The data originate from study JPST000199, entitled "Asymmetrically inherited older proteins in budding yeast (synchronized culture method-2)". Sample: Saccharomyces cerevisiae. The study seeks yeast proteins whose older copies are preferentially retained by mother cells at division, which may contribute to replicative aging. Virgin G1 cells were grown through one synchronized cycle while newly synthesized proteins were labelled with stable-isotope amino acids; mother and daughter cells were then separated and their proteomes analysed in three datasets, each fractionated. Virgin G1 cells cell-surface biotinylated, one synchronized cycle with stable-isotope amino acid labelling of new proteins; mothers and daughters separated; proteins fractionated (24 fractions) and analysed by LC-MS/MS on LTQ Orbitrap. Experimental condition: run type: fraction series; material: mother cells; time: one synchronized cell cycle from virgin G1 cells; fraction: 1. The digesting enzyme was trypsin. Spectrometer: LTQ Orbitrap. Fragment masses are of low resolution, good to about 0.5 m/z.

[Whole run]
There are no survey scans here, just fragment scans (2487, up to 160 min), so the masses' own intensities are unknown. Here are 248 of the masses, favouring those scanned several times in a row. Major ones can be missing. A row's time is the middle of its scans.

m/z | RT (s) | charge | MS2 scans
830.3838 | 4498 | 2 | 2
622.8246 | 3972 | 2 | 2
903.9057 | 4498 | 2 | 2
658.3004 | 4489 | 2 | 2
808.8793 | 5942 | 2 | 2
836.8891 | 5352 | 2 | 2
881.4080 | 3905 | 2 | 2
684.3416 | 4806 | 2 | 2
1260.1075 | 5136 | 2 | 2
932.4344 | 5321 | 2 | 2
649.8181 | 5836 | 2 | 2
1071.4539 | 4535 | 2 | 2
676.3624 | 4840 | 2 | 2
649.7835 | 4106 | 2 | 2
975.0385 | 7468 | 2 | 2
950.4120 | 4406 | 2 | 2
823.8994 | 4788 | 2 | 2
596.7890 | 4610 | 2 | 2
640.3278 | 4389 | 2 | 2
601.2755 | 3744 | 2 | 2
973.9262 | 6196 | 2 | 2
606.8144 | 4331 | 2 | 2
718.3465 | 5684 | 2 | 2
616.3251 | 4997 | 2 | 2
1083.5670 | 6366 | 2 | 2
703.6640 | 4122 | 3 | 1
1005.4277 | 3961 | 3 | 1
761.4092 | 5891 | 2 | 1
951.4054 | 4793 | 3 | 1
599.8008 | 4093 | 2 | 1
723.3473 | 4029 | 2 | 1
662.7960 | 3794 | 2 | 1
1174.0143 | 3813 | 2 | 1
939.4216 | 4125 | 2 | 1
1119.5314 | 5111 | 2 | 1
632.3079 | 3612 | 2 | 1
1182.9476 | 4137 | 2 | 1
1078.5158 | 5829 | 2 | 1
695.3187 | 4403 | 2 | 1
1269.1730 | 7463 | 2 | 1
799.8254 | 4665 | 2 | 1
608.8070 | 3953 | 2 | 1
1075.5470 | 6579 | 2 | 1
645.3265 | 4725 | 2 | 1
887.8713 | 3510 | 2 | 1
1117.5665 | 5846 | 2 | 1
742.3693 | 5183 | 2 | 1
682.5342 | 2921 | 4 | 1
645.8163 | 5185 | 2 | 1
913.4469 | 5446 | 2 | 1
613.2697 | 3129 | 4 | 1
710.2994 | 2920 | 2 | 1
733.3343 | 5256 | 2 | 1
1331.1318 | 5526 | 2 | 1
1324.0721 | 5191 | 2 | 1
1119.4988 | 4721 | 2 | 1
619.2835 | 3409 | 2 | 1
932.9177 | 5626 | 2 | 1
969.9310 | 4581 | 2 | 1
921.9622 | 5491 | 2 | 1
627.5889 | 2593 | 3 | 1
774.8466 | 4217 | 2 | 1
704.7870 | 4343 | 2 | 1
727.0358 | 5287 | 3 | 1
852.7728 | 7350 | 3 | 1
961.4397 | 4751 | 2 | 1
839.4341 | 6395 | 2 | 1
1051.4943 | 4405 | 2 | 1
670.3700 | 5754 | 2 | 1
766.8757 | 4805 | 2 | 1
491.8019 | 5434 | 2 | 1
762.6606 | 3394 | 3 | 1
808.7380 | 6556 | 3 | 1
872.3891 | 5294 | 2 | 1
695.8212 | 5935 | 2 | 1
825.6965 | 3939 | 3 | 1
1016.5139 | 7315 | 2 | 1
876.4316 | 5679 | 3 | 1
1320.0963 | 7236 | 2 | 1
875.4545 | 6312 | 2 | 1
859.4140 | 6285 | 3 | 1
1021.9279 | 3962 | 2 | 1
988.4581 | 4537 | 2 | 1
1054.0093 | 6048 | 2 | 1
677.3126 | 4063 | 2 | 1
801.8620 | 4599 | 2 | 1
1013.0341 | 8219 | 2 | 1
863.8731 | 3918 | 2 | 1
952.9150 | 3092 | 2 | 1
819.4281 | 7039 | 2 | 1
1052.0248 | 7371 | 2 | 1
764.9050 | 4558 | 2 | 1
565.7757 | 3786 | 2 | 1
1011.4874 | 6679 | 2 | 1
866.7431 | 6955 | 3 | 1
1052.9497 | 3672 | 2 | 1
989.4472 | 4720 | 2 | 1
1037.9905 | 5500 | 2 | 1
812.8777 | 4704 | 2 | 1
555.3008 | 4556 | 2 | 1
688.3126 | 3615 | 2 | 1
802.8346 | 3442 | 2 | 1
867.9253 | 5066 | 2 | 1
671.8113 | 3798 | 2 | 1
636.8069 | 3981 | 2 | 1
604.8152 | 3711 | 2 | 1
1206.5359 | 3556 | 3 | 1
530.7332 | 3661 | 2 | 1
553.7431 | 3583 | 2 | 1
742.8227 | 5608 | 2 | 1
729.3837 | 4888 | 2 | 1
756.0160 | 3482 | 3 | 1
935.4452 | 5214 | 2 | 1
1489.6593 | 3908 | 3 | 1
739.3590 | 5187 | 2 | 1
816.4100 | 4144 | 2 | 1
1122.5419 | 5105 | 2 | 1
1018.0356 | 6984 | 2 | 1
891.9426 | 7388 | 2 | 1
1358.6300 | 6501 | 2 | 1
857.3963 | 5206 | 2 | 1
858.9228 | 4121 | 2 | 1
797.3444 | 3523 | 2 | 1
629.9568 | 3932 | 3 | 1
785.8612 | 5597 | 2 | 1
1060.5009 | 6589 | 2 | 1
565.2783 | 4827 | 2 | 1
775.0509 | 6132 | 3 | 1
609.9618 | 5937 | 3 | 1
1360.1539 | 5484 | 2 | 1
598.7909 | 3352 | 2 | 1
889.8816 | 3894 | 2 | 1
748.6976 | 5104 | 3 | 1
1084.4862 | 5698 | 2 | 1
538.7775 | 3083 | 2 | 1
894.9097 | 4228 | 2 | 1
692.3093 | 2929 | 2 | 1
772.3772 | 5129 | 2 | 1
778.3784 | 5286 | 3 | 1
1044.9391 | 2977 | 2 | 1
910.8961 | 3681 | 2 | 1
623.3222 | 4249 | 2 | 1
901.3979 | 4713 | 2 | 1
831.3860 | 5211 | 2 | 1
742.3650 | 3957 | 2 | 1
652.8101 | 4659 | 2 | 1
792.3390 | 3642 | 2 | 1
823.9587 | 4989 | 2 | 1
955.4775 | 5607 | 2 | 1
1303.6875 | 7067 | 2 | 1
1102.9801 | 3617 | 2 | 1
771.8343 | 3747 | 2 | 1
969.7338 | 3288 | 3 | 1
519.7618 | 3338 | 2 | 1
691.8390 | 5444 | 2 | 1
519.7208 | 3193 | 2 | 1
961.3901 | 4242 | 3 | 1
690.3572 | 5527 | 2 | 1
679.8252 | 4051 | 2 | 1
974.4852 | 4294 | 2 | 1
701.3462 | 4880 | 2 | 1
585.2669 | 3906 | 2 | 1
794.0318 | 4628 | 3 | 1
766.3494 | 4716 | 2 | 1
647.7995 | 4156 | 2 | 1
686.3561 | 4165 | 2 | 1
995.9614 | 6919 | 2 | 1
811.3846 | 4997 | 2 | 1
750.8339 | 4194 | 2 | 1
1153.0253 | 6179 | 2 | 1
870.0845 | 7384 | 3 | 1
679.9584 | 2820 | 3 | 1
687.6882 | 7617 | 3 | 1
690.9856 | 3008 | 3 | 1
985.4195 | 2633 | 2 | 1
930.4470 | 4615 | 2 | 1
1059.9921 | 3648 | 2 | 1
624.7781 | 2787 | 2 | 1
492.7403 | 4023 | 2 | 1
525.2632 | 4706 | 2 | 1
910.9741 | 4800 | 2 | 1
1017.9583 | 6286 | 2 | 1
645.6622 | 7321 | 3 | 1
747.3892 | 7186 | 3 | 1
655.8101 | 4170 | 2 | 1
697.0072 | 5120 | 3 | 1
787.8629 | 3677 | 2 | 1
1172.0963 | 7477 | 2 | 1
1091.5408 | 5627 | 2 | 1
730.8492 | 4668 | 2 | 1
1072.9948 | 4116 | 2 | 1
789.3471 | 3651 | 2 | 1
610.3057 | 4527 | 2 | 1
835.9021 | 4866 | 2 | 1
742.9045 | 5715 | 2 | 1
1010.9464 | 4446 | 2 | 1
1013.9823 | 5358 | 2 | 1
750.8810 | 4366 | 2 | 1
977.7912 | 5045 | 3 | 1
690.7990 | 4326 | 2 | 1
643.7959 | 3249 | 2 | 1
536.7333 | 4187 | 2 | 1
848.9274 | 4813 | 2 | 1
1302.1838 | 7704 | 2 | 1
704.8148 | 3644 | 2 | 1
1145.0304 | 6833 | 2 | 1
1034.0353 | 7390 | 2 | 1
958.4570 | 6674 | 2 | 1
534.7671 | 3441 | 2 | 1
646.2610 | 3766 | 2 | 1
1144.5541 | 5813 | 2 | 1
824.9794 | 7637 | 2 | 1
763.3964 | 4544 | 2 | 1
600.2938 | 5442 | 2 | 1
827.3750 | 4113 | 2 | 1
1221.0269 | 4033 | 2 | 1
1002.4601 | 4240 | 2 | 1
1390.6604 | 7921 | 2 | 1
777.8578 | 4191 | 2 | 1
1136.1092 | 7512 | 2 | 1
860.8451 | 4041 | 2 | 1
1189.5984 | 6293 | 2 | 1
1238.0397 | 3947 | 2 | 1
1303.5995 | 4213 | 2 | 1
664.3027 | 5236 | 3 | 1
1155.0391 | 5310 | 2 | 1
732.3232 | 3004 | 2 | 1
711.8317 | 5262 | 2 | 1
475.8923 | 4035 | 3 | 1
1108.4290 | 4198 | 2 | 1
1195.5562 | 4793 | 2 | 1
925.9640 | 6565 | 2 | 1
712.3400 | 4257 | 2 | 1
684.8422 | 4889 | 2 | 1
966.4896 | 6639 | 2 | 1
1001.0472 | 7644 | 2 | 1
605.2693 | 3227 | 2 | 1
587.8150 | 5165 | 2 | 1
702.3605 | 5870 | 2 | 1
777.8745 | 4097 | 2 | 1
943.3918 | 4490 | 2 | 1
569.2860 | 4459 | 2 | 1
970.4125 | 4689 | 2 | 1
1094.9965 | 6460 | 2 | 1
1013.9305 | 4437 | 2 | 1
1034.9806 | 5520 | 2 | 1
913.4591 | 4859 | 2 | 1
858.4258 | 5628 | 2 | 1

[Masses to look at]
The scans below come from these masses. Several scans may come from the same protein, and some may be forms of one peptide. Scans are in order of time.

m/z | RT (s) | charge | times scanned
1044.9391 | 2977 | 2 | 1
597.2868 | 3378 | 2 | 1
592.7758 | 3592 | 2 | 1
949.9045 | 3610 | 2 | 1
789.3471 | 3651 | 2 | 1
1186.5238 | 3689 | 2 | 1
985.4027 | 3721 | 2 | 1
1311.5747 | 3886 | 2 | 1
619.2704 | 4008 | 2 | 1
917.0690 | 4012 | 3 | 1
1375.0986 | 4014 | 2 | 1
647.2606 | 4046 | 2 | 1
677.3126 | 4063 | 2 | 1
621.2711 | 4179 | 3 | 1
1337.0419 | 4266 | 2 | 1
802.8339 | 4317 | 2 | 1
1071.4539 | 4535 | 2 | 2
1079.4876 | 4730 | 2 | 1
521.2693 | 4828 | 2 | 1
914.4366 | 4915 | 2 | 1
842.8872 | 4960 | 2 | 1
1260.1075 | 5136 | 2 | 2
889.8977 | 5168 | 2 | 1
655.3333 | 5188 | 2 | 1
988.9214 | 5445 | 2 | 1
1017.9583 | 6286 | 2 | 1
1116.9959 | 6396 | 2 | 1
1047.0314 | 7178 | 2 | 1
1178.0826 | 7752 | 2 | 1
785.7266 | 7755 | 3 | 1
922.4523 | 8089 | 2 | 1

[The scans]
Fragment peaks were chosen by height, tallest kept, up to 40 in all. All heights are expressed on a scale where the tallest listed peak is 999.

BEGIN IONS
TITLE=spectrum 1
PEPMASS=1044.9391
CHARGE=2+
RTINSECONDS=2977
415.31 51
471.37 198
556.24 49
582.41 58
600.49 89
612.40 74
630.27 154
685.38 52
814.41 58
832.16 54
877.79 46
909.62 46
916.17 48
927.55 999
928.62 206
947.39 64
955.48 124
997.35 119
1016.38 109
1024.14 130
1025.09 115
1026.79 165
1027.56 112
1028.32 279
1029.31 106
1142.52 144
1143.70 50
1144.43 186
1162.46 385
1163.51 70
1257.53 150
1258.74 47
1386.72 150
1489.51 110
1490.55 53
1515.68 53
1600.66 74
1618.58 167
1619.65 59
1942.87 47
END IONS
Marked peaks:
m/z 471.37: y_4
m/z 556.24: b_5-H2O
m/z 582.41: y_5-H2O
m/z 600.49: y_5
m/z 685.38: b_6-H2O
m/z 814.41: b_7-H2O
m/z 909.62: y_8-H2O
m/z 916.17: y_16++
m/z 927.55: y_8
m/z 928.62: y_8 iso1
m/z 947.39: b_8
m/z 1016.38: b_9-H2O
m/z 1142.52: y_10
m/z 1143.70: y_10 iso1
m/z 1144.43: b_10-H2O
m/z 1162.46: b_10
m/z 1163.51: b_10 iso1
m/z 1257.53: y_11
m/z 1386.72: y_12
m/z 1489.51: b_13
m/z 1490.55: b_13 iso1
m/z 1515.68: y_13
m/z 1600.66: b_14-H2O
m/z 1618.58: b_14
m/z 1619.65: b_14 iso1
Rank 1: EEEDAEEDSQPTEEPVQK
Estimated probability: 99%

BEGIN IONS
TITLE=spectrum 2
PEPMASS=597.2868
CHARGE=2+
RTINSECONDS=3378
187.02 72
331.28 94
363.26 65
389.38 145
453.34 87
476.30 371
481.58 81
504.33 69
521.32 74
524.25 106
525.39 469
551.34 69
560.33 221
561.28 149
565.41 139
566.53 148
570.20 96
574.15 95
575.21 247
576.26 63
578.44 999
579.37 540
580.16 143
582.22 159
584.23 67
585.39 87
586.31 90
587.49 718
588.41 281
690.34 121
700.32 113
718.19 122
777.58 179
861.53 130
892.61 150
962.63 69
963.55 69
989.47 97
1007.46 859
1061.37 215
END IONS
Marked peaks:
m/z 187.02: b_2
m/z 389.38: y_3 or y_7++
m/z 476.30: y_4
m/z 575.21: y_5
m/z 576.26: y_5 iso1
m/z 690.34: y_6
m/z 700.32: b_7-H2O
m/z 718.19: b_7
m/z 777.58: y_7
m/z 892.61: y_8
m/z 989.47: y_9-H2O
m/z 1007.46: y_9
Rank 1: SVDDSDVSTLR
Estimated probability: 99%

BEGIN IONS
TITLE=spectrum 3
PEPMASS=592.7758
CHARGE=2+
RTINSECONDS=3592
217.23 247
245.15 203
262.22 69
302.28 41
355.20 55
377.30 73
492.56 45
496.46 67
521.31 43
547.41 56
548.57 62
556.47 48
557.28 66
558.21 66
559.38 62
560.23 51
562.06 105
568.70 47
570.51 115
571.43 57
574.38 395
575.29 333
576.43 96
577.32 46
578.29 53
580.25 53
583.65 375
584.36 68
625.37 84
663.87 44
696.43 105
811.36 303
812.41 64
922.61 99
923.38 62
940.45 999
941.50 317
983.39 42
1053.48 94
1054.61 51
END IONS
Marked peaks:
m/z 217.23: a_2
m/z 245.15: b_2
m/z 560.23: b_5
m/z 583.65: p-H2O++
m/z 625.37: y_5
m/z 696.43: y_6
m/z 811.36: y_7
m/z 812.41: y_7 iso1
m/z 940.45: y_8
m/z 941.50: y_8 iso1
m/z 1053.48: y_9
m/z 1054.61: y_9 iso1
Rank 1: MIEDAELDDK[+6.0201]
Estimated probability: 99%

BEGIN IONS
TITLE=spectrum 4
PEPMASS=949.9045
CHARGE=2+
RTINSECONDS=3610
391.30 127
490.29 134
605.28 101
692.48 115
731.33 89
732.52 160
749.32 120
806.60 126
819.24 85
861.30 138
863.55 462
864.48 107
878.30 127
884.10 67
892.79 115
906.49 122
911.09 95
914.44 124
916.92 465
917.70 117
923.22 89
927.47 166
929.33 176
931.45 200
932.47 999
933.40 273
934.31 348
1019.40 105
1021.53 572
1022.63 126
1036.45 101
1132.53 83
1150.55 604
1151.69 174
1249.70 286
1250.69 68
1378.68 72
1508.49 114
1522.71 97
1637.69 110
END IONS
Marked peaks:
m/z 391.30: y_3
m/z 490.29: y_4
m/z 605.28: y_5
m/z 692.48: y_6
m/z 731.33: b_7-H2O
m/z 732.52: b_7-NH3
m/z 749.32: b_7
m/z 806.60: y_7
m/z 861.30: b_8-NH3
m/z 863.55: y_8
m/z 864.48: y_8 iso1
m/z 878.30: b_8
m/z 884.10: y_17-H2O++
m/z 931.45: b_9-H2O
m/z 932.47: b_9-NH3 or y_9-H2O
m/z 1019.40: b_10-NH3
m/z 1021.53: y_10
m/z 1022.63: y_10 iso1
m/z 1036.45: b_10
m/z 1132.53: y_11-H2O
m/z 1150.55: y_11
m/z 1151.69: y_11 iso1
m/z 1249.70: y_12
m/z 1250.69: y_12 iso1
m/z 1378.68: y_13
m/z 1508.49: b_15
m/z 1522.71: y_15
m/z 1637.69: y_16 or b_16
Rank 1: NFDGSEVEASGNSDVESR
Estimated probability: 99%

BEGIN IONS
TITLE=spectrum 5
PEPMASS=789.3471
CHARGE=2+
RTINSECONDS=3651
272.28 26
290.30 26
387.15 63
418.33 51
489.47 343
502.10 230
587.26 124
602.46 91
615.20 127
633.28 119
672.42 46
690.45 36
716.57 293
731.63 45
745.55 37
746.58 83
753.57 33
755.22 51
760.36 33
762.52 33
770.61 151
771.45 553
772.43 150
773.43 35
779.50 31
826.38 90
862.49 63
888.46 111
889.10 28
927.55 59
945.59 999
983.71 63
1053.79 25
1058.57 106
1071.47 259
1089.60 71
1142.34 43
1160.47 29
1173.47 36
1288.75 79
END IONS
Marked peaks:
m/z 387.15: b_3-H2O
m/z 418.33: y_3
m/z 489.47: y_4
m/z 502.10: b_4-H2O
m/z 587.26: y_11++
m/z 602.46: y_5
m/z 615.20: b_5-H2O
m/z 633.28: b_5
m/z 672.42: b_6-H2O
m/z 690.45: b_6
m/z 716.57: y_6
m/z 770.61: y_7-NH3
m/z 862.49: b_8
m/z 888.46: y_8
m/z 927.55: y_9-H2O
m/z 945.59: y_9
m/z 1058.57: y_10
m/z 1071.47: b_10-H2O
m/z 1089.60: b_10
m/z 1160.47: b_11
Rank 1: EC[+57.0215]DDIGTANIAQDR
Estimated probability: 99%

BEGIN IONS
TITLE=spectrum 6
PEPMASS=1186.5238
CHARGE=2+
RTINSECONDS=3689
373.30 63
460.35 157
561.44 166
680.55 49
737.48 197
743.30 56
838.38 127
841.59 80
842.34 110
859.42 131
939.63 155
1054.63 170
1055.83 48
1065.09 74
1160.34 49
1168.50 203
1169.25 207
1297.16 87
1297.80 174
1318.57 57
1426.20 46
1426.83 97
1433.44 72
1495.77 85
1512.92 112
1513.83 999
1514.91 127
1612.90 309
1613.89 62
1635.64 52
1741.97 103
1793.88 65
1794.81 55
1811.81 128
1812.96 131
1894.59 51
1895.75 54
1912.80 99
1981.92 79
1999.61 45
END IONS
Marked peaks:
m/z 680.55: y_6
m/z 737.48: y_7
m/z 743.30: b_7-NH3
m/z 838.38: y_8
m/z 841.59: b_8-H2O
m/z 842.34: b_8-NH3
m/z 859.42: b_8
m/z 939.63: y_9
m/z 1054.63: y_10
m/z 1065.09: y_20++
m/z 1297.80: y_12
m/z 1318.57: b_12
m/z 1426.83: y_13
m/z 1433.44: b_13
m/z 1495.77: y_14-H2O
m/z 1513.83: y_14
m/z 1514.91: y_14 iso1
m/z 1612.90: y_15
m/z 1613.89: y_15 iso1
m/z 1635.64: b_15
m/z 1741.97: y_16
m/z 1812.96: y_17
Rank 1: NESNDAEVSENEDTTGLTSPTR[+6.0201]
Estimated probability: 99%

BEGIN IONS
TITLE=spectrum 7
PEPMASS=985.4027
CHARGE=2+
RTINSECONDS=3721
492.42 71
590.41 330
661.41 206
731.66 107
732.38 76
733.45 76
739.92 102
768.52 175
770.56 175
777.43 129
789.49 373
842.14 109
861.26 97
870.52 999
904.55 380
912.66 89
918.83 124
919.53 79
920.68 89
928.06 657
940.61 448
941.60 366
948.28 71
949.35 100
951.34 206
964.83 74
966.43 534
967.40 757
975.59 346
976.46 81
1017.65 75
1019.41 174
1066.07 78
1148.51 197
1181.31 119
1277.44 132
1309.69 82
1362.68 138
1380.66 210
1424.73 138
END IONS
Marked peaks:
m/z 590.41: y_6
m/z 661.41: y_7
m/z 768.52: y_14-H2O++
m/z 777.43: y_14++
m/z 789.49: y_8
m/z 842.14: y_15++
m/z 870.52: y_16++
m/z 904.55: y_9
m/z 912.66: b_17++
m/z 928.06: y_17++
m/z 951.34: b_8
m/z 1019.41: y_10
m/z 1148.51: y_11
m/z 1181.31: b_10
m/z 1277.44: y_12
m/z 1309.69: b_11
m/z 1362.68: b_12-H2O
m/z 1380.66: b_12
m/z 1424.73: y_13
Rank 1: DDGEEFEEDDKAPSMGAK
Estimated probability: 99%

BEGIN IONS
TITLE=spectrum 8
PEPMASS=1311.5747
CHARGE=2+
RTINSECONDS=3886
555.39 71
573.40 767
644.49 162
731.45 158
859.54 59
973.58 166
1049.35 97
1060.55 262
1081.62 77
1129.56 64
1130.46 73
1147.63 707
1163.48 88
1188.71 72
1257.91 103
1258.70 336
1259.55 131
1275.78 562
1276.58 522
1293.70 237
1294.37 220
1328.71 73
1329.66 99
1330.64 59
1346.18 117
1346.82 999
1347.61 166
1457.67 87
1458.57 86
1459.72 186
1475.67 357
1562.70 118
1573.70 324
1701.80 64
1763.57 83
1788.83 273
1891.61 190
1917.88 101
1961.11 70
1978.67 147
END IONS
Marked peaks:
m/z 555.39: y_5-H2O
m/z 573.40: y_5
m/z 644.49: y_6
m/z 731.45: y_7
m/z 859.54: y_8
m/z 973.58: y_9
m/z 1049.35: b_9
m/z 1060.55: y_10
m/z 1081.62: y_20++
m/z 1129.56: y_11-H2O
m/z 1147.63: y_11
m/z 1163.48: b_10
m/z 1188.71: y_22++
m/z 1258.70: b_11-H2O or y_12-NH3
m/z 1275.78: y_12
m/z 1328.71: y_13-H2O
m/z 1329.66: b_12-H2O or y_13-NH3
m/z 1346.82: y_13
m/z 1457.67: b_13-H2O
m/z 1458.57: b_13-H2O iso1
m/z 1459.72: y_14
m/z 1475.67: b_13
m/z 1562.70: b_14
m/z 1573.70: y_15
m/z 1701.80: y_16
m/z 1763.57: b_16
m/z 1788.83: y_17
m/z 1891.61: b_17
m/z 1917.88: y_18
m/z 1978.67: b_18
Rank 1: MDVDEDESQNIAQSSNQSAPVETK
Estimated probability: 99%

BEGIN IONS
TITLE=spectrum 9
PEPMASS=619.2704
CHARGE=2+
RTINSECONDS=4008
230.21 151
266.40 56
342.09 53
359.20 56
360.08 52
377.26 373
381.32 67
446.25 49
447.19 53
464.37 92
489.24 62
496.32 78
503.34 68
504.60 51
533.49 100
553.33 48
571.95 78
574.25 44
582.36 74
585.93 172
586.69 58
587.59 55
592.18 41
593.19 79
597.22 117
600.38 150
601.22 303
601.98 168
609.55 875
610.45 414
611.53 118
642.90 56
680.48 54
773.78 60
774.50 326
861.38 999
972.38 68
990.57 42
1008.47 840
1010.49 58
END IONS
Marked peaks:
m/z 230.21: b_2
m/z 266.40: y_2
m/z 359.20: b_3-H2O
m/z 377.26: b_3
m/z 381.32: y_3
m/z 446.25: b_4-H2O
m/z 447.19: b_4-NH3
m/z 464.37: b_4
m/z 496.32: y_4
m/z 774.50: y_6
m/z 861.38: y_7
m/z 972.38: b_8
m/z 990.57: y_8-H2O
m/z 1008.47: y_8
Rank 1: NDFSYDDDLK[+6.0201]
Estimated probability: 99%

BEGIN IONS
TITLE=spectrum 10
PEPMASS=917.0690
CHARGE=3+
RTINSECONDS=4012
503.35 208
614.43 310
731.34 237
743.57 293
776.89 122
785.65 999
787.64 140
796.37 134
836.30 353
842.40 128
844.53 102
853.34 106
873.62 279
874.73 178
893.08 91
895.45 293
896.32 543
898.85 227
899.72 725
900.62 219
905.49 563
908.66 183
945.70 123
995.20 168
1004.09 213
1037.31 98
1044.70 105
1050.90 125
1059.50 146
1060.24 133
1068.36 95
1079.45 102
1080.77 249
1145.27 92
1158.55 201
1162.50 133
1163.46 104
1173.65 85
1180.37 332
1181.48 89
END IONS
Marked peaks:
m/z 614.43: y_5
m/z 743.57: y_6
m/z 785.65: y_14++
m/z 796.37: b_15++
m/z 836.30: y_15++
m/z 842.40: y_7
m/z 844.53: b_16-H2O++
m/z 853.34: b_16++
m/z 893.08: y_16++
m/z 1004.09: b_19++
m/z 1037.31: y_19++
m/z 1044.70: y_9
m/z 1059.50: b_20-H2O++
m/z 1068.36: b_20++
m/z 1079.45: b_10
m/z 1080.77: y_20++
m/z 1145.27: y_21++
m/z 1158.55: y_10
m/z 1162.50: b_11-H2O
m/z 1173.65: b_22++
m/z 1180.37: b_11
m/z 1181.48: b_11 iso1
Rank 1: TDDEESSNSNTPSNINSDVEPIEQK
Estimated probability: 90%

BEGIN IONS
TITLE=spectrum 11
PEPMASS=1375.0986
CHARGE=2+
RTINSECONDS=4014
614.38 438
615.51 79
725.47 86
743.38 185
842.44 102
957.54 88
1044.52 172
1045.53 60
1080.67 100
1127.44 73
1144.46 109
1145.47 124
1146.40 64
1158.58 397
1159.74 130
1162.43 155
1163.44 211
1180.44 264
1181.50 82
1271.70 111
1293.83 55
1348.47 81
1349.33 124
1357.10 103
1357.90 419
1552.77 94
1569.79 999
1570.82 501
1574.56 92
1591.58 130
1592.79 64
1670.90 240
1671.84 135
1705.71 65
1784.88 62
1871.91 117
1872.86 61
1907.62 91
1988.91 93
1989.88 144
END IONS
Same neutral mass as scan 10, in a different charge state and at about the same time. Shared peaks include that scan's b_11, y_5, y_6, y_7, y_9, y_10, y_20++ and y_21++.
Marked peaks:
m/z 614.38: y_5
m/z 615.51: y_5 iso1
m/z 725.47: y_6-H2O
m/z 743.38: y_6
m/z 842.44: y_7
m/z 957.54: y_8
m/z 1044.52: y_9
m/z 1045.53: y_9 iso1
m/z 1080.67: y_20++
m/z 1145.47: y_21++
m/z 1158.58: y_10
m/z 1159.74: y_10 iso1
m/z 1162.43: b_11-H2O
m/z 1163.44: b_11-NH3
m/z 1180.44: b_11
m/z 1181.50: b_11 iso1
m/z 1271.70: y_11
m/z 1552.77: y_14-NH3
m/z 1569.79: y_14
m/z 1570.82: y_14 iso1
m/z 1574.56: b_15-NH3
m/z 1591.58: b_15
m/z 1670.90: y_15
m/z 1671.84: y_15 iso1
m/z 1705.71: b_16
m/z 1784.88: y_16
m/z 1871.91: y_17
m/z 1872.86: y_17 iso1
m/z 1907.62: b_18
m/z 1988.91: b_19-H2O
m/z 1989.88: b_19-NH3
Rank 1: TDDEESSNSNTPSNINSDVEPIEQK
Estimated probability: 99%

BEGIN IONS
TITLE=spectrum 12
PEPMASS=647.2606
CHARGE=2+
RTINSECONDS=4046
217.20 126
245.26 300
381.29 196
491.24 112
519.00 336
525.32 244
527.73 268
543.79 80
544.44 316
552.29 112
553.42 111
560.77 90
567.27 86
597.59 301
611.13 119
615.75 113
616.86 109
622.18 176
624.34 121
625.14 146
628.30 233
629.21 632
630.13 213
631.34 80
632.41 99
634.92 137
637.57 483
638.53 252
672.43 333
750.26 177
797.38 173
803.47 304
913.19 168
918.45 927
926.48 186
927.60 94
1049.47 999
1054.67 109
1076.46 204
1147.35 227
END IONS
Marked peaks:
m/z 217.20: a_2
m/z 245.26: b_2
m/z 381.29: y_3
m/z 491.24: b_4
m/z 525.32: y_8++
m/z 544.44: y_4
m/z 622.18: b_5
m/z 672.43: y_5
m/z 750.26: b_6
m/z 803.47: y_6
m/z 918.45: y_7
m/z 1049.47: y_8
m/z 1076.46: b_8
m/z 1147.35: b_9
Rank 1: DEMDMQYYAK
Estimated probability: 99%

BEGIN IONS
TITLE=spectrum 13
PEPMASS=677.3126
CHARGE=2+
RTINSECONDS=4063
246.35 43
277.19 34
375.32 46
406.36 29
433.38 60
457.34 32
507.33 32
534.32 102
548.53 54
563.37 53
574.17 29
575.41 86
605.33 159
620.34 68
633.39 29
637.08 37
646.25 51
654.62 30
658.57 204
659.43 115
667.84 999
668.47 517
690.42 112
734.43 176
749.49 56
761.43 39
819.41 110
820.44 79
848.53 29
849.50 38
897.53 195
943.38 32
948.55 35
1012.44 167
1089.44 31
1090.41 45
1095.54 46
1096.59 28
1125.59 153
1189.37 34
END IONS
Marked peaks:
m/z 433.38: y_3
m/z 457.34: b_4
m/z 534.32: y_4
m/z 563.37: y_9++
m/z 605.33: y_5
m/z 620.34: b_5
m/z 667.84: p-H2O++
m/z 734.43: y_6
m/z 749.49: b_6
m/z 820.44: b_7
m/z 897.53: y_7
m/z 1012.44: y_8
m/z 1125.59: y_9
Rank 1: IDIDYEATEER
Estimated probability: 99%

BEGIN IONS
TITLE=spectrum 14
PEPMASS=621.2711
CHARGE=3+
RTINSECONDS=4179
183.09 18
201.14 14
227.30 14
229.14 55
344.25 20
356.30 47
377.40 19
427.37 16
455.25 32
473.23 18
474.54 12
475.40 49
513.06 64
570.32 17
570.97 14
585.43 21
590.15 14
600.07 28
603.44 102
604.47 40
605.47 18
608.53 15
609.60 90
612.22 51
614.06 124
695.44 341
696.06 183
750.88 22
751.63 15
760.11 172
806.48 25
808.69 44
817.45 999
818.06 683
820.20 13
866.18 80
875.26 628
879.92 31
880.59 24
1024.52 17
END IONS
Marked peaks:
m/z 229.14: b_2
m/z 455.25: b_4-H2O
m/z 513.06: y_9++
m/z 614.06: y_11++
m/z 695.44: y_12++
m/z 750.88: y_13-H2O++
m/z 760.11: y_13++
m/z 806.48: y_7
m/z 817.45: y_14++
m/z 866.18: y_15-H2O++
m/z 875.26: y_15++
Rank 1: LDDEYSDFASDAEKEK
Estimated probability: 99%

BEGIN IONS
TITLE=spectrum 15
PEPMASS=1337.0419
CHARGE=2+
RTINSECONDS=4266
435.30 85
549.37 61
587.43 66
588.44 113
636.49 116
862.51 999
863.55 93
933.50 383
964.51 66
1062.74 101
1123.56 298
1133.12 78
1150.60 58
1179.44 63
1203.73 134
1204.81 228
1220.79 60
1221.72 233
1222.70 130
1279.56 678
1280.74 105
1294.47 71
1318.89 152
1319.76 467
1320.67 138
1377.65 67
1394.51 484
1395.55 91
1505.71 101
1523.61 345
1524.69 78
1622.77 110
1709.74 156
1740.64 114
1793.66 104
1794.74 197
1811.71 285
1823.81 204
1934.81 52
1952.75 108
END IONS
Marked peaks:
m/z 435.30: y_3
m/z 549.37: y_4
m/z 636.49: y_5
m/z 862.51: y_7
m/z 863.55: y_7 iso1
m/z 933.50: y_8
m/z 964.51: b_7
m/z 1150.60: b_9
m/z 1179.44: y_20++
m/z 1279.56: y_11 or b_10
m/z 1394.51: y_12
m/z 1395.55: y_12 iso1
m/z 1505.71: y_13-H2O
m/z 1523.61: y_13
m/z 1524.69: y_13 iso1
m/z 1622.77: y_14
m/z 1709.74: y_15
m/z 1740.64: b_14
m/z 1793.66: b_15-H2O
m/z 1794.74: b_15-NH3
m/z 1811.71: b_15
m/z 1823.81: y_16
m/z 1934.81: y_17-H2O
m/z 1952.75: y_17
Rank 1: WEQNYENSVEDGC[+57.0215]EAPESNPYR
Estimated probability: 99%

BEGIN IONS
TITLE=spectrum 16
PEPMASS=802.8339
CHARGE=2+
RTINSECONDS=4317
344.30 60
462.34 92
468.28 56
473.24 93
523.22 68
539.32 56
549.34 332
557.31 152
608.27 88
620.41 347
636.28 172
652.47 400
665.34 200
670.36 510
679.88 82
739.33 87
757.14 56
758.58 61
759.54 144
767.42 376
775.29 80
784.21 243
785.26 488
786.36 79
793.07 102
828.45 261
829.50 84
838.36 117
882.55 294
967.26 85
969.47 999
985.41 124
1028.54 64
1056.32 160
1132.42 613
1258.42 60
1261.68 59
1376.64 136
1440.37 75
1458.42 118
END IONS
Marked peaks:
m/z 344.30: b_3
m/z 462.34: y_4
m/z 473.24: b_4
m/z 549.34: y_5
m/z 608.27: a_5
m/z 620.41: y_6
m/z 636.28: b_5
m/z 679.88: y_12-H2O++
m/z 767.42: y_7
m/z 838.36: b_7
m/z 882.55: y_8
m/z 969.47: y_9
m/z 985.41: b_8
m/z 1028.54: a_9
m/z 1056.32: b_9
m/z 1132.42: y_10
m/z 1258.42: b_11
m/z 1261.68: y_11
m/z 1376.64: y_12
Rank 1: LDDEYSDFASDAEK
Estimated probability: 99%

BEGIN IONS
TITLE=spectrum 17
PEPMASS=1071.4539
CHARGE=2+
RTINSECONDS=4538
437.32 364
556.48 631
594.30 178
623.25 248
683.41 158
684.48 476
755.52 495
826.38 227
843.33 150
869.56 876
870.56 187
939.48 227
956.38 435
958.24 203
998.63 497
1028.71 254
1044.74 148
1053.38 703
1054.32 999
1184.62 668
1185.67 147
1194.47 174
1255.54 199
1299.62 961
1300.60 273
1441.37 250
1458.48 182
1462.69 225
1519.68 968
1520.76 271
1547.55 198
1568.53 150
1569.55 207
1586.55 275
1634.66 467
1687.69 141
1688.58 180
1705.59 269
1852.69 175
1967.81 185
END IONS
Marked peaks:
m/z 556.48: y_4
m/z 623.25: b_5
m/z 684.48: y_5
m/z 755.52: y_6
m/z 826.38: b_7-NH3
m/z 843.33: b_7
m/z 869.56: y_7
m/z 870.56: y_7 iso1
m/z 939.48: y_16++
m/z 958.24: b_8
m/z 998.63: y_8
m/z 1184.62: y_10
m/z 1185.67: y_10 iso1
m/z 1255.54: b_11-H2O
m/z 1299.62: y_11
m/z 1300.60: y_11 iso1
m/z 1441.37: b_13-NH3
m/z 1458.48: b_13
m/z 1462.69: y_12
m/z 1519.68: y_13
m/z 1520.76: y_13 iso1
m/z 1568.53: b_14-H2O
m/z 1569.55: b_14-NH3
m/z 1586.55: b_14
m/z 1634.66: y_14
Rank 1: YTNEDGYDDAENAQLFDR[+6.0201]
Estimated probability: 99%

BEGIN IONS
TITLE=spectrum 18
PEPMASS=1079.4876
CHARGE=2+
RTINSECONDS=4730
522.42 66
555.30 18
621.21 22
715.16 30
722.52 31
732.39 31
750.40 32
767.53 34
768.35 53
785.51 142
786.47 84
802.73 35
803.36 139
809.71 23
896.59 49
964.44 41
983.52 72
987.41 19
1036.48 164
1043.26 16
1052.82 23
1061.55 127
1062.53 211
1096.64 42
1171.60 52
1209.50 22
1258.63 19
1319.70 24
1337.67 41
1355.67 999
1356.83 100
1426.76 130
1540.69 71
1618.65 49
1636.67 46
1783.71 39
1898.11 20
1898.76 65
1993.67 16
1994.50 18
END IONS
Marked peaks:
m/z 522.42: y_4
m/z 715.16: b_6-NH3
m/z 722.52: y_6
m/z 732.39: b_6
m/z 785.51: b_7-H2O
m/z 786.47: b_7-H2O iso1
m/z 803.36: b_7
m/z 896.59: y_8
m/z 964.44: y_18++
m/z 983.52: y_9
m/z 987.41: b_9
m/z 1171.60: y_11
m/z 1258.63: y_12
m/z 1337.67: y_13-H2O
m/z 1355.67: y_13
m/z 1356.83: y_13 iso1
m/z 1426.76: y_14
m/z 1540.69: y_15
m/z 1618.65: b_16-H2O
m/z 1636.67: b_16
m/z 1783.71: b_17
m/z 1898.76: b_18
Rank 1: TEEEENAPSSTSSSSIFDIK
Estimated probability: 99%

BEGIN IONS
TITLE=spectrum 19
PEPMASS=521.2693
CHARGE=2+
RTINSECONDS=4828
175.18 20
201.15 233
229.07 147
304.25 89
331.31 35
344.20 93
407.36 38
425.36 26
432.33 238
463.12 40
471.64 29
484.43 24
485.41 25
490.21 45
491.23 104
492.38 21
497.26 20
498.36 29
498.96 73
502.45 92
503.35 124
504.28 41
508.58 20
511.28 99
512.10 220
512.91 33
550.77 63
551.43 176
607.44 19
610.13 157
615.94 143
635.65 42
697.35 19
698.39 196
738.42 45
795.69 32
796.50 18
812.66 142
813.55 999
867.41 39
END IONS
Marked peaks:
m/z 201.15: a_2
m/z 229.07: b_2
m/z 344.20: b_3
m/z 407.36: y_6++
m/z 491.23: b_4
m/z 492.38: b_4 iso1
m/z 512.10: p-H2O++
m/z 551.43: y_4
m/z 698.39: y_5
m/z 813.55: y_6
Rank 1: DIDFLQER[+6.0201]
Estimated probability: 55%

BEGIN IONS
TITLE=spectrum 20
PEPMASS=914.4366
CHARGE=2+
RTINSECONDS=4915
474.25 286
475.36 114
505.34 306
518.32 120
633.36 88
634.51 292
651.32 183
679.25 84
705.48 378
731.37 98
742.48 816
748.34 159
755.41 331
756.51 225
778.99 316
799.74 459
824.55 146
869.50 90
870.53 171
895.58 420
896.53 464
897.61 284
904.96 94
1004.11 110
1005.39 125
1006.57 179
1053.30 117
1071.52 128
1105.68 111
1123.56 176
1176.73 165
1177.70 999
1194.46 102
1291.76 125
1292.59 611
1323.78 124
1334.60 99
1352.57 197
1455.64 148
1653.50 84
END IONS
Marked peaks:
m/z 518.32: b_5-H2O
m/z 633.36: b_6-H2O
m/z 651.32: b_6
m/z 748.34: b_7
m/z 778.99: y_13++
m/z 824.55: y_7
m/z 1177.70: y_10
m/z 1292.59: y_11
m/z 1455.64: y_12
Rank 1: DGVTYDPQQLAEGC[+57.0215]IR[+6.0201]
Estimated probability: 90%

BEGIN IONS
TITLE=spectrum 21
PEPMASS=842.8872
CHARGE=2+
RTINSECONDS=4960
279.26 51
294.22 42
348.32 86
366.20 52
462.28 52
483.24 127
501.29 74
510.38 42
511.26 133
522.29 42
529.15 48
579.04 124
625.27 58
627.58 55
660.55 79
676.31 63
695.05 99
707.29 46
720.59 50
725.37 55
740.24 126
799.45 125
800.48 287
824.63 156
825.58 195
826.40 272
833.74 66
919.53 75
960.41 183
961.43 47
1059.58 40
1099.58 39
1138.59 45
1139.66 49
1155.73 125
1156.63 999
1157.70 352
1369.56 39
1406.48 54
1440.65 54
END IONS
Marked peaks:
m/z 279.26: b_2
m/z 348.32: b_3-H2O
m/z 366.20: b_3
m/z 501.29: a_4
m/z 511.26: b_4-H2O
m/z 529.15: b_4
m/z 579.04: y_10++
m/z 660.55: y_11++
m/z 695.05: y_12-H2O++
m/z 707.29: b_6-H2O
m/z 725.37: b_6
m/z 960.41: y_8
m/z 961.43: y_8 iso1
m/z 1059.58: y_9
m/z 1138.59: y_10-H2O
m/z 1139.66: y_10-NH3
m/z 1156.63: y_10
m/z 1157.70: y_10 iso1
m/z 1406.48: y_12
Rank 1: YDSYPVLTDDDTFK[+6.0201]
Estimated probability: 90%

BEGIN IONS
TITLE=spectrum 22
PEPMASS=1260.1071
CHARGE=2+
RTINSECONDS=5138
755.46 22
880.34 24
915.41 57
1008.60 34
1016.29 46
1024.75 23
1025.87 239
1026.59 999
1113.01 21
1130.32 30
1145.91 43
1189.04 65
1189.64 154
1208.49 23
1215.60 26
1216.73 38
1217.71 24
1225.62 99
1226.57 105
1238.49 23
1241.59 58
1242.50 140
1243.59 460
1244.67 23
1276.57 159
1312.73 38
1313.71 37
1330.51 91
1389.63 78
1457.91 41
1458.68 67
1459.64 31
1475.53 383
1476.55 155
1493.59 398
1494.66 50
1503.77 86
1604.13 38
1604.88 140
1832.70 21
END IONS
Marked peaks:
m/z 755.46: y_7
m/z 915.41: b_8
m/z 1008.60: y_10-H2O
m/z 1016.29: b_9
m/z 1026.59: y_10
m/z 1130.32: b_10
m/z 1189.64: y_11
m/z 1215.60: a_11
m/z 1225.62: b_11-H2O
m/z 1226.57: b_11-NH3
m/z 1243.59: b_11
m/z 1244.67: b_11 iso1
m/z 1276.57: y_12
m/z 1312.73: b_12-H2O
m/z 1330.51: b_12
m/z 1389.63: y_13
m/z 1475.53: b_13-H2O
m/z 1476.55: b_13-H2O iso1
m/z 1493.59: b_13
m/z 1494.66: b_13 iso1
m/z 1503.77: y_14
m/z 1604.88: y_15
Rank 1: DISNQEDITNISYPSSSDSVLTK[+6.0201]
Estimated probability: 90%

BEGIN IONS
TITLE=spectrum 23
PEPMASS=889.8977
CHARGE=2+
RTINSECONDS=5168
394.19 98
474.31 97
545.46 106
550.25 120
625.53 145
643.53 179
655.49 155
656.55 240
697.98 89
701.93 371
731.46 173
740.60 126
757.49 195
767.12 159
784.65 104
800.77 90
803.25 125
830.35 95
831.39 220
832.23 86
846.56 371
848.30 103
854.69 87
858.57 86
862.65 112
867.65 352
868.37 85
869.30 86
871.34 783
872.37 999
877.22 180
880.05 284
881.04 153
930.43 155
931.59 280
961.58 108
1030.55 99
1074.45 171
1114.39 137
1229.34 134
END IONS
Marked peaks:
m/z 474.31: y_4
m/z 545.46: y_5
m/z 731.46: y_7
m/z 830.35: y_8
m/z 1030.55: b_9-H2O
m/z 1074.45: y_11-NH3
Rank 1: FDFYDSSSVDAAGIER
Estimated probability: 90%

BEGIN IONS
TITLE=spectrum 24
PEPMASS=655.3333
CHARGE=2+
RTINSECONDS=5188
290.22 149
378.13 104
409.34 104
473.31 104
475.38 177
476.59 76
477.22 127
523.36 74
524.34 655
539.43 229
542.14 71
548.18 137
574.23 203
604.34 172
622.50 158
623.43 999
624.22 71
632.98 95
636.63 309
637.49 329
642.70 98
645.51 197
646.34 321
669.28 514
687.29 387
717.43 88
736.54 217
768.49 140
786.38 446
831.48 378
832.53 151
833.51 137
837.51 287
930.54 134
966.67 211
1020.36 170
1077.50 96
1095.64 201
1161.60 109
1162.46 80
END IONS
Marked peaks:
m/z 409.34: y_3
m/z 473.31: b_4
m/z 524.34: y_4
m/z 574.23: b_5
m/z 623.43: y_5
m/z 646.34: p-H2O++
m/z 669.28: b_6-H2O
m/z 687.29: b_6
m/z 736.54: y_6
m/z 768.49: b_7-H2O
m/z 786.38: b_7
m/z 837.51: y_7
m/z 966.67: y_8
m/z 1095.64: y_9
Rank 1: DVEETIVDLDR[+6.0201]
Estimated probability: 99%

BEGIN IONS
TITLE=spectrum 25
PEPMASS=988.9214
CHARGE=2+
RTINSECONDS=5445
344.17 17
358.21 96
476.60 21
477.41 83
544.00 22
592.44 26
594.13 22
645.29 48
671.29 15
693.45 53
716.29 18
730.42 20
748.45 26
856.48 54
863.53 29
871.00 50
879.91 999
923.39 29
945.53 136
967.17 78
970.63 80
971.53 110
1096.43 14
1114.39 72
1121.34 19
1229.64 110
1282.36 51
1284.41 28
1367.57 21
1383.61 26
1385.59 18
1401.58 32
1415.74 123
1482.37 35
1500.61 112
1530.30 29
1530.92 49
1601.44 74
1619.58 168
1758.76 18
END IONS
Marked peaks:
m/z 477.41: y_4
m/z 592.44: y_5
m/z 693.45: y_6
m/z 730.42: b_6-H2O
m/z 748.45: b_6
m/z 856.48: y_7
m/z 863.53: b_7
m/z 871.00: y_14-H2O++
m/z 879.91: y_14++
m/z 923.39: y_15++
m/z 1229.64: y_10
m/z 1284.41: b_10
m/z 1367.57: b_11-H2O
m/z 1385.59: b_11
m/z 1415.74: y_11
m/z 1500.61: b_12
m/z 1530.92: y_12
Rank 1: MSPMDWDEEYTDLPNK[+6.0201]
Estimated probability: 99%

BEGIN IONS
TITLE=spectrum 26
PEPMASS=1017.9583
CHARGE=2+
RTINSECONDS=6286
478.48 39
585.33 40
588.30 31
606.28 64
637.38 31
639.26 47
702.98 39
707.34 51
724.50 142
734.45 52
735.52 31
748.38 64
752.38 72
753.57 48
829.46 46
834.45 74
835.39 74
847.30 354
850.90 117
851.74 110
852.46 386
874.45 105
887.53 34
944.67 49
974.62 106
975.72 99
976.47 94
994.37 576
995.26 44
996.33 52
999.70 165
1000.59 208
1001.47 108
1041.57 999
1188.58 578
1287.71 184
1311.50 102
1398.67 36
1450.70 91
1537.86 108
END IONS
Marked peaks:
m/z 585.33: b_6
m/z 637.38: y_5
m/z 707.34: y_6-NH3
m/z 724.50: y_6
m/z 748.38: b_7
m/z 829.46: b_8-H2O
m/z 847.30: b_8
m/z 874.45: y_15++
m/z 887.53: y_7
m/z 944.67: y_8
m/z 976.47: b_9-H2O
m/z 994.37: b_9
m/z 995.26: b_9 iso1
m/z 1041.57: y_9
m/z 1188.58: y_10
m/z 1287.71: y_11
m/z 1311.50: b_12
m/z 1398.67: b_13
m/z 1450.70: y_12
m/z 1537.86: y_13
Rank 1: DGDPISYVFPGYSTTEMR
Estimated probability: 99%

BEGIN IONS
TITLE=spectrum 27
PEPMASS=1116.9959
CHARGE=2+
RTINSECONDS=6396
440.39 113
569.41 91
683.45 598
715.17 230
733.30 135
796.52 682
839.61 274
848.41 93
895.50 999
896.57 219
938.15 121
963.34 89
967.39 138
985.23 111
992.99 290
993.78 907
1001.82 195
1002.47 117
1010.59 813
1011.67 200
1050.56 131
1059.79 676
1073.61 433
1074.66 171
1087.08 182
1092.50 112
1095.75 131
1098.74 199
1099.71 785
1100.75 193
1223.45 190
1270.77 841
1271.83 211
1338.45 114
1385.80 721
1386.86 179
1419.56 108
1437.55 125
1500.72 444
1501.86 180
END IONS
Marked peaks:
m/z 440.39: y_3
m/z 569.41: y_4
m/z 683.45: y_5
m/z 733.30: b_6
m/z 796.52: y_6
m/z 848.41: b_7
m/z 895.50: y_7
m/z 896.57: y_7 iso1
m/z 938.15: y_15++
m/z 963.34: b_8
m/z 1010.59: y_8
m/z 1011.67: y_8 iso1
m/z 1050.56: y_17-H2O++
m/z 1059.79: y_17++
m/z 1092.50: b_9-H2O
m/z 1223.45: b_10
m/z 1270.77: y_10
m/z 1271.83: y_10 iso1
m/z 1385.80: y_11
m/z 1386.86: y_11 iso1
m/z 1437.55: b_12
m/z 1500.72: y_12
m/z 1501.86: y_12 iso1
Rank 1: DDQC[+57.0215]TIDDFIDVINEQHR
Estimated probability: 99%

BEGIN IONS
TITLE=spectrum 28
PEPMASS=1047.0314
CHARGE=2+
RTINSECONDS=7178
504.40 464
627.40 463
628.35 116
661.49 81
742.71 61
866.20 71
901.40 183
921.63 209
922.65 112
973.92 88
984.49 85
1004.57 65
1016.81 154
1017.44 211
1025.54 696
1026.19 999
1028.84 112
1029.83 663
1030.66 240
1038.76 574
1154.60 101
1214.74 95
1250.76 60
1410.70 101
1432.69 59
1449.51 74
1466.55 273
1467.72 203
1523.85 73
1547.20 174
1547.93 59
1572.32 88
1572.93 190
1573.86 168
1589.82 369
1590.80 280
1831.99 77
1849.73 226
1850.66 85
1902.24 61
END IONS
Marked peaks:
m/z 661.49: y_6
m/z 921.63: y_8
m/z 922.65: y_8 iso1
m/z 1154.60: b_10-H2O
m/z 1250.76: y_11
m/z 1410.70: y_12
m/z 1432.69: b_12
m/z 1523.85: y_13
m/z 1831.99: b_16-H2O
Rank 1: LLDDILC[+57.0215]DTIFLNSTDPK
Estimated probability: 90%

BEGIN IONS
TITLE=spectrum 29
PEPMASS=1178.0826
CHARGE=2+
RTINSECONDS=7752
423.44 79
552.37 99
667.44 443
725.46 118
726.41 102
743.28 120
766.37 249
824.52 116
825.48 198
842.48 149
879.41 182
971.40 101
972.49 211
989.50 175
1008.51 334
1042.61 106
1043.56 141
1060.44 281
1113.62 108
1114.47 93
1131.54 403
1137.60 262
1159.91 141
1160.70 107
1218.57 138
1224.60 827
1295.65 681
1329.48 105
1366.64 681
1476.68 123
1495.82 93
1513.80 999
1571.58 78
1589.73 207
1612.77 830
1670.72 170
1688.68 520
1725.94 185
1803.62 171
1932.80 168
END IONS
Marked peaks:
m/z 423.44: y_3
m/z 552.37: y_4
m/z 667.44: y_5
m/z 725.46: b_7-H2O
m/z 743.28: b_7
m/z 766.37: y_6
m/z 824.52: b_8-H2O
m/z 825.48: b_8-NH3
m/z 842.48: b_8
m/z 879.41: y_7
m/z 971.40: b_9-H2O
m/z 972.49: b_9-NH3
m/z 989.50: b_9
m/z 1008.51: y_8
m/z 1042.61: b_10-H2O
m/z 1043.56: b_10-NH3
m/z 1060.44: b_10
m/z 1113.62: b_11-H2O
m/z 1131.54: b_11
m/z 1137.60: y_9
m/z 1218.57: b_12
m/z 1224.60: y_10
m/z 1295.65: y_11
m/z 1366.64: y_12
m/z 1476.68: b_14
m/z 1513.80: y_13
m/z 1571.58: b_15-H2O
m/z 1589.73: b_15
m/z 1612.77: y_14
m/z 1670.72: b_16-H2O
m/z 1688.68: b_16
m/z 1725.94: y_15
m/z 1932.80: b_18
Rank 1: GENTDLIVFAASEELVDEYLK
Estimated probability: 99%

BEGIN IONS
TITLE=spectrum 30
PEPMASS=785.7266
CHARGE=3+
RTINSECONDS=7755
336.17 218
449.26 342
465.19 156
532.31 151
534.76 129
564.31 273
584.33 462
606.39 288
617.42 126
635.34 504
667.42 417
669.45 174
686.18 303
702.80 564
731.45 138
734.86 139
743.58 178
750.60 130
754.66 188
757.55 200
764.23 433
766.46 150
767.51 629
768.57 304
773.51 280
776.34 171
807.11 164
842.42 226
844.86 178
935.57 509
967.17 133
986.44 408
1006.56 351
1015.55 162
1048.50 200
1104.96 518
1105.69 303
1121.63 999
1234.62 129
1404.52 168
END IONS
Same neutral mass as scan 29, at another charge and at about the same time. The peaks in common include scan 29's b_7, b_8, y_5 and y_6.
Marked peaks:
m/z 667.42: y_5
m/z 743.58: b_7
m/z 757.55: y_13++
m/z 766.46: y_6
m/z 807.11: y_14++
m/z 842.42: b_8
m/z 844.86: b_16++
m/z 967.17: b_18++
m/z 1048.50: b_19++
m/z 1104.96: b_20++
Rank 1: GENTDLIVFAASEELVDEYLK
Estimated probability: 60%

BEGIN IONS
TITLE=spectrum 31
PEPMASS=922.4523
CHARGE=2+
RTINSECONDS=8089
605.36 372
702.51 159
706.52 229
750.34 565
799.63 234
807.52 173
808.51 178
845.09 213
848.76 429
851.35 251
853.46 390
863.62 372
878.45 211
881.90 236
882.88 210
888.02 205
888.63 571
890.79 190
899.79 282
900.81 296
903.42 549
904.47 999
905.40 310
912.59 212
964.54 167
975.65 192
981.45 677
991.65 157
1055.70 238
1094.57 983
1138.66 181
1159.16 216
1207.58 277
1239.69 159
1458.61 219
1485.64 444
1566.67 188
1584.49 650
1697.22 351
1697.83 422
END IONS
Marked peaks:
m/z 605.36: y_5
m/z 706.52: y_6
m/z 750.34: b_6
m/z 799.63: y_13++
m/z 853.46: y_7
m/z 964.54: y_8-NH3
m/z 981.45: y_8
m/z 1094.57: y_9
m/z 1138.66: b_9
m/z 1207.58: y_10
m/z 1239.69: b_10
m/z 1485.64: b_12
m/z 1566.67: b_13-H2O
m/z 1697.83: b_14
Rank 1: DMFDQIIQFTDMVIK
Estimated probability: 99%

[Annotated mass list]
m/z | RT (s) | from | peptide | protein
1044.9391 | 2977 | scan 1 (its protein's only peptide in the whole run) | EEEDAEEDSQPTEEPVQK | BCD1 (rests on one peptide)
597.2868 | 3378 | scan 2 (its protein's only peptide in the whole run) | SVDDSDVSTLR | GDE1 (rests on one peptide)
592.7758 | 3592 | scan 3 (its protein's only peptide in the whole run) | MIEDAELDDK[+6.0201] | PIK1 (rests on one peptide)
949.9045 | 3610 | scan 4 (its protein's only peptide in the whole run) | NFDGSEVEASGNSDVESR | ULP1 (rests on one peptide)
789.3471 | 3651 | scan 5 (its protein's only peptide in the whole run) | EC[+57.0215]DDIGTANIAQDR | VAM7 (rests on one peptide)
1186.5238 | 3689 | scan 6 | NESNDAEVSENEDTTGLTSPTR[+6.0201] | UBP2
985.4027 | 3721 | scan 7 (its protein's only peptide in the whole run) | DDGEEFEEDDKAPSMGAK | YHR020W (rests on one peptide)
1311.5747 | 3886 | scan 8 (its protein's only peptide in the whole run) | MDVDEDESQNIAQSSNQSAPVETK | HRT1 (rests on one peptide)
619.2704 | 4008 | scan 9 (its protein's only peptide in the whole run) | NDFSYDDDLK[+6.0201] | RSM23 (rests on one peptide)
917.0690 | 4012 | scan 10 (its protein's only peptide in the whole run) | TDDEESSNSNTPSNINSDVEPIEQK | MPP6 (rests on one peptide)
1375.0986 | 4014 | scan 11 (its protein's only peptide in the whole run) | TDDEESSNSNTPSNINSDVEPIEQK | MPP6 (rests on one peptide)
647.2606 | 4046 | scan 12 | DEMDMQYYAK | SGD1
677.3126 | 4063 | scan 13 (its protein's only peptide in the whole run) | IDIDYEATEER | YFH7 (rests on one peptide)
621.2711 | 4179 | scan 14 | LDDEYSDFASDAEKEK | SSE2
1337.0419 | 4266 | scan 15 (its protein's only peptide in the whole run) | WEQNYENSVEDGC[+57.0215]EAPESNPYR | GEA1 (rests on one peptide)
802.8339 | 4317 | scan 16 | LDDEYSDFASDAEK | SSE2
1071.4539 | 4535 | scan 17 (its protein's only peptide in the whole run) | YTNEDGYDDAENAQLFDR[+6.0201] | ADR1 (rests on one peptide)
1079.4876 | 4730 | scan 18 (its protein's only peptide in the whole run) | TEEEENAPSSTSSSSIFDIK | TOP2 (rests on one peptide)
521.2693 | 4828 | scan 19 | DIDFLQER[+6.0201] (uncertain) | EPS1, if the peptide is right
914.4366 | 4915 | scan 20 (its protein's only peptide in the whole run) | DGVTYDPQQLAEGC[+57.0215]IR[+6.0201] | RCM1 (rests on one peptide)
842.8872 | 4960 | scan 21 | YDSYPVLTDDDTFK[+6.0201] | TSL1
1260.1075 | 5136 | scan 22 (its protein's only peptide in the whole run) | DISNQEDITNISYPSSSDSVLTK[+6.0201] | MRPS18 (rests on one peptide)
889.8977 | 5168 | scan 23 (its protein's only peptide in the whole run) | FDFYDSSSVDAAGIER | SPC97 (rests on one peptide)
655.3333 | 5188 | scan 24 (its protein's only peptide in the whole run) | DVEETIVDLDR[+6.0201] | TLG1 (rests on one peptide)
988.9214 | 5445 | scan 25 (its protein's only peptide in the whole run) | MSPMDWDEEYTDLPNK[+6.0201] | PCM1 (rests on one peptide)
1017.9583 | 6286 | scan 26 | DGDPISYVFPGYSTTEMR | EPS1
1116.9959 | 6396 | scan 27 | DDQC[+57.0215]TIDDFIDVINEQHR | RBG2
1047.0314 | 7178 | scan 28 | LLDDILC[+57.0215]DTIFLNSTDPK | UBP2
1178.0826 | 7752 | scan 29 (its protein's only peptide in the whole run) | GENTDLIVFAASEELVDEYLK | RTC3 (rests on one peptide)
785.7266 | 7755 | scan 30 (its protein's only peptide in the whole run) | GENTDLIVFAASEELVDEYLK (uncertain) | RTC3, if the peptide is right (rests on one peptide)
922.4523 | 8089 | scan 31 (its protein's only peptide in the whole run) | DMFDQIIQFTDMVIK | PSE1 (rests on one peptide)

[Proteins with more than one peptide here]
- Scans 6 and 28: 2 peptides of Ubiquitin carboxyl-terminal hydrolase 2 (UBP2, Q01476). These scans cover residues 76-93 and 899-920 of its 1272 residues.
- Scans 14 and 16: 2 peptides of Heat shock protein homolog SSE2 (SSE2, P32590). These scans cover residues 585-600 of its 693 residues.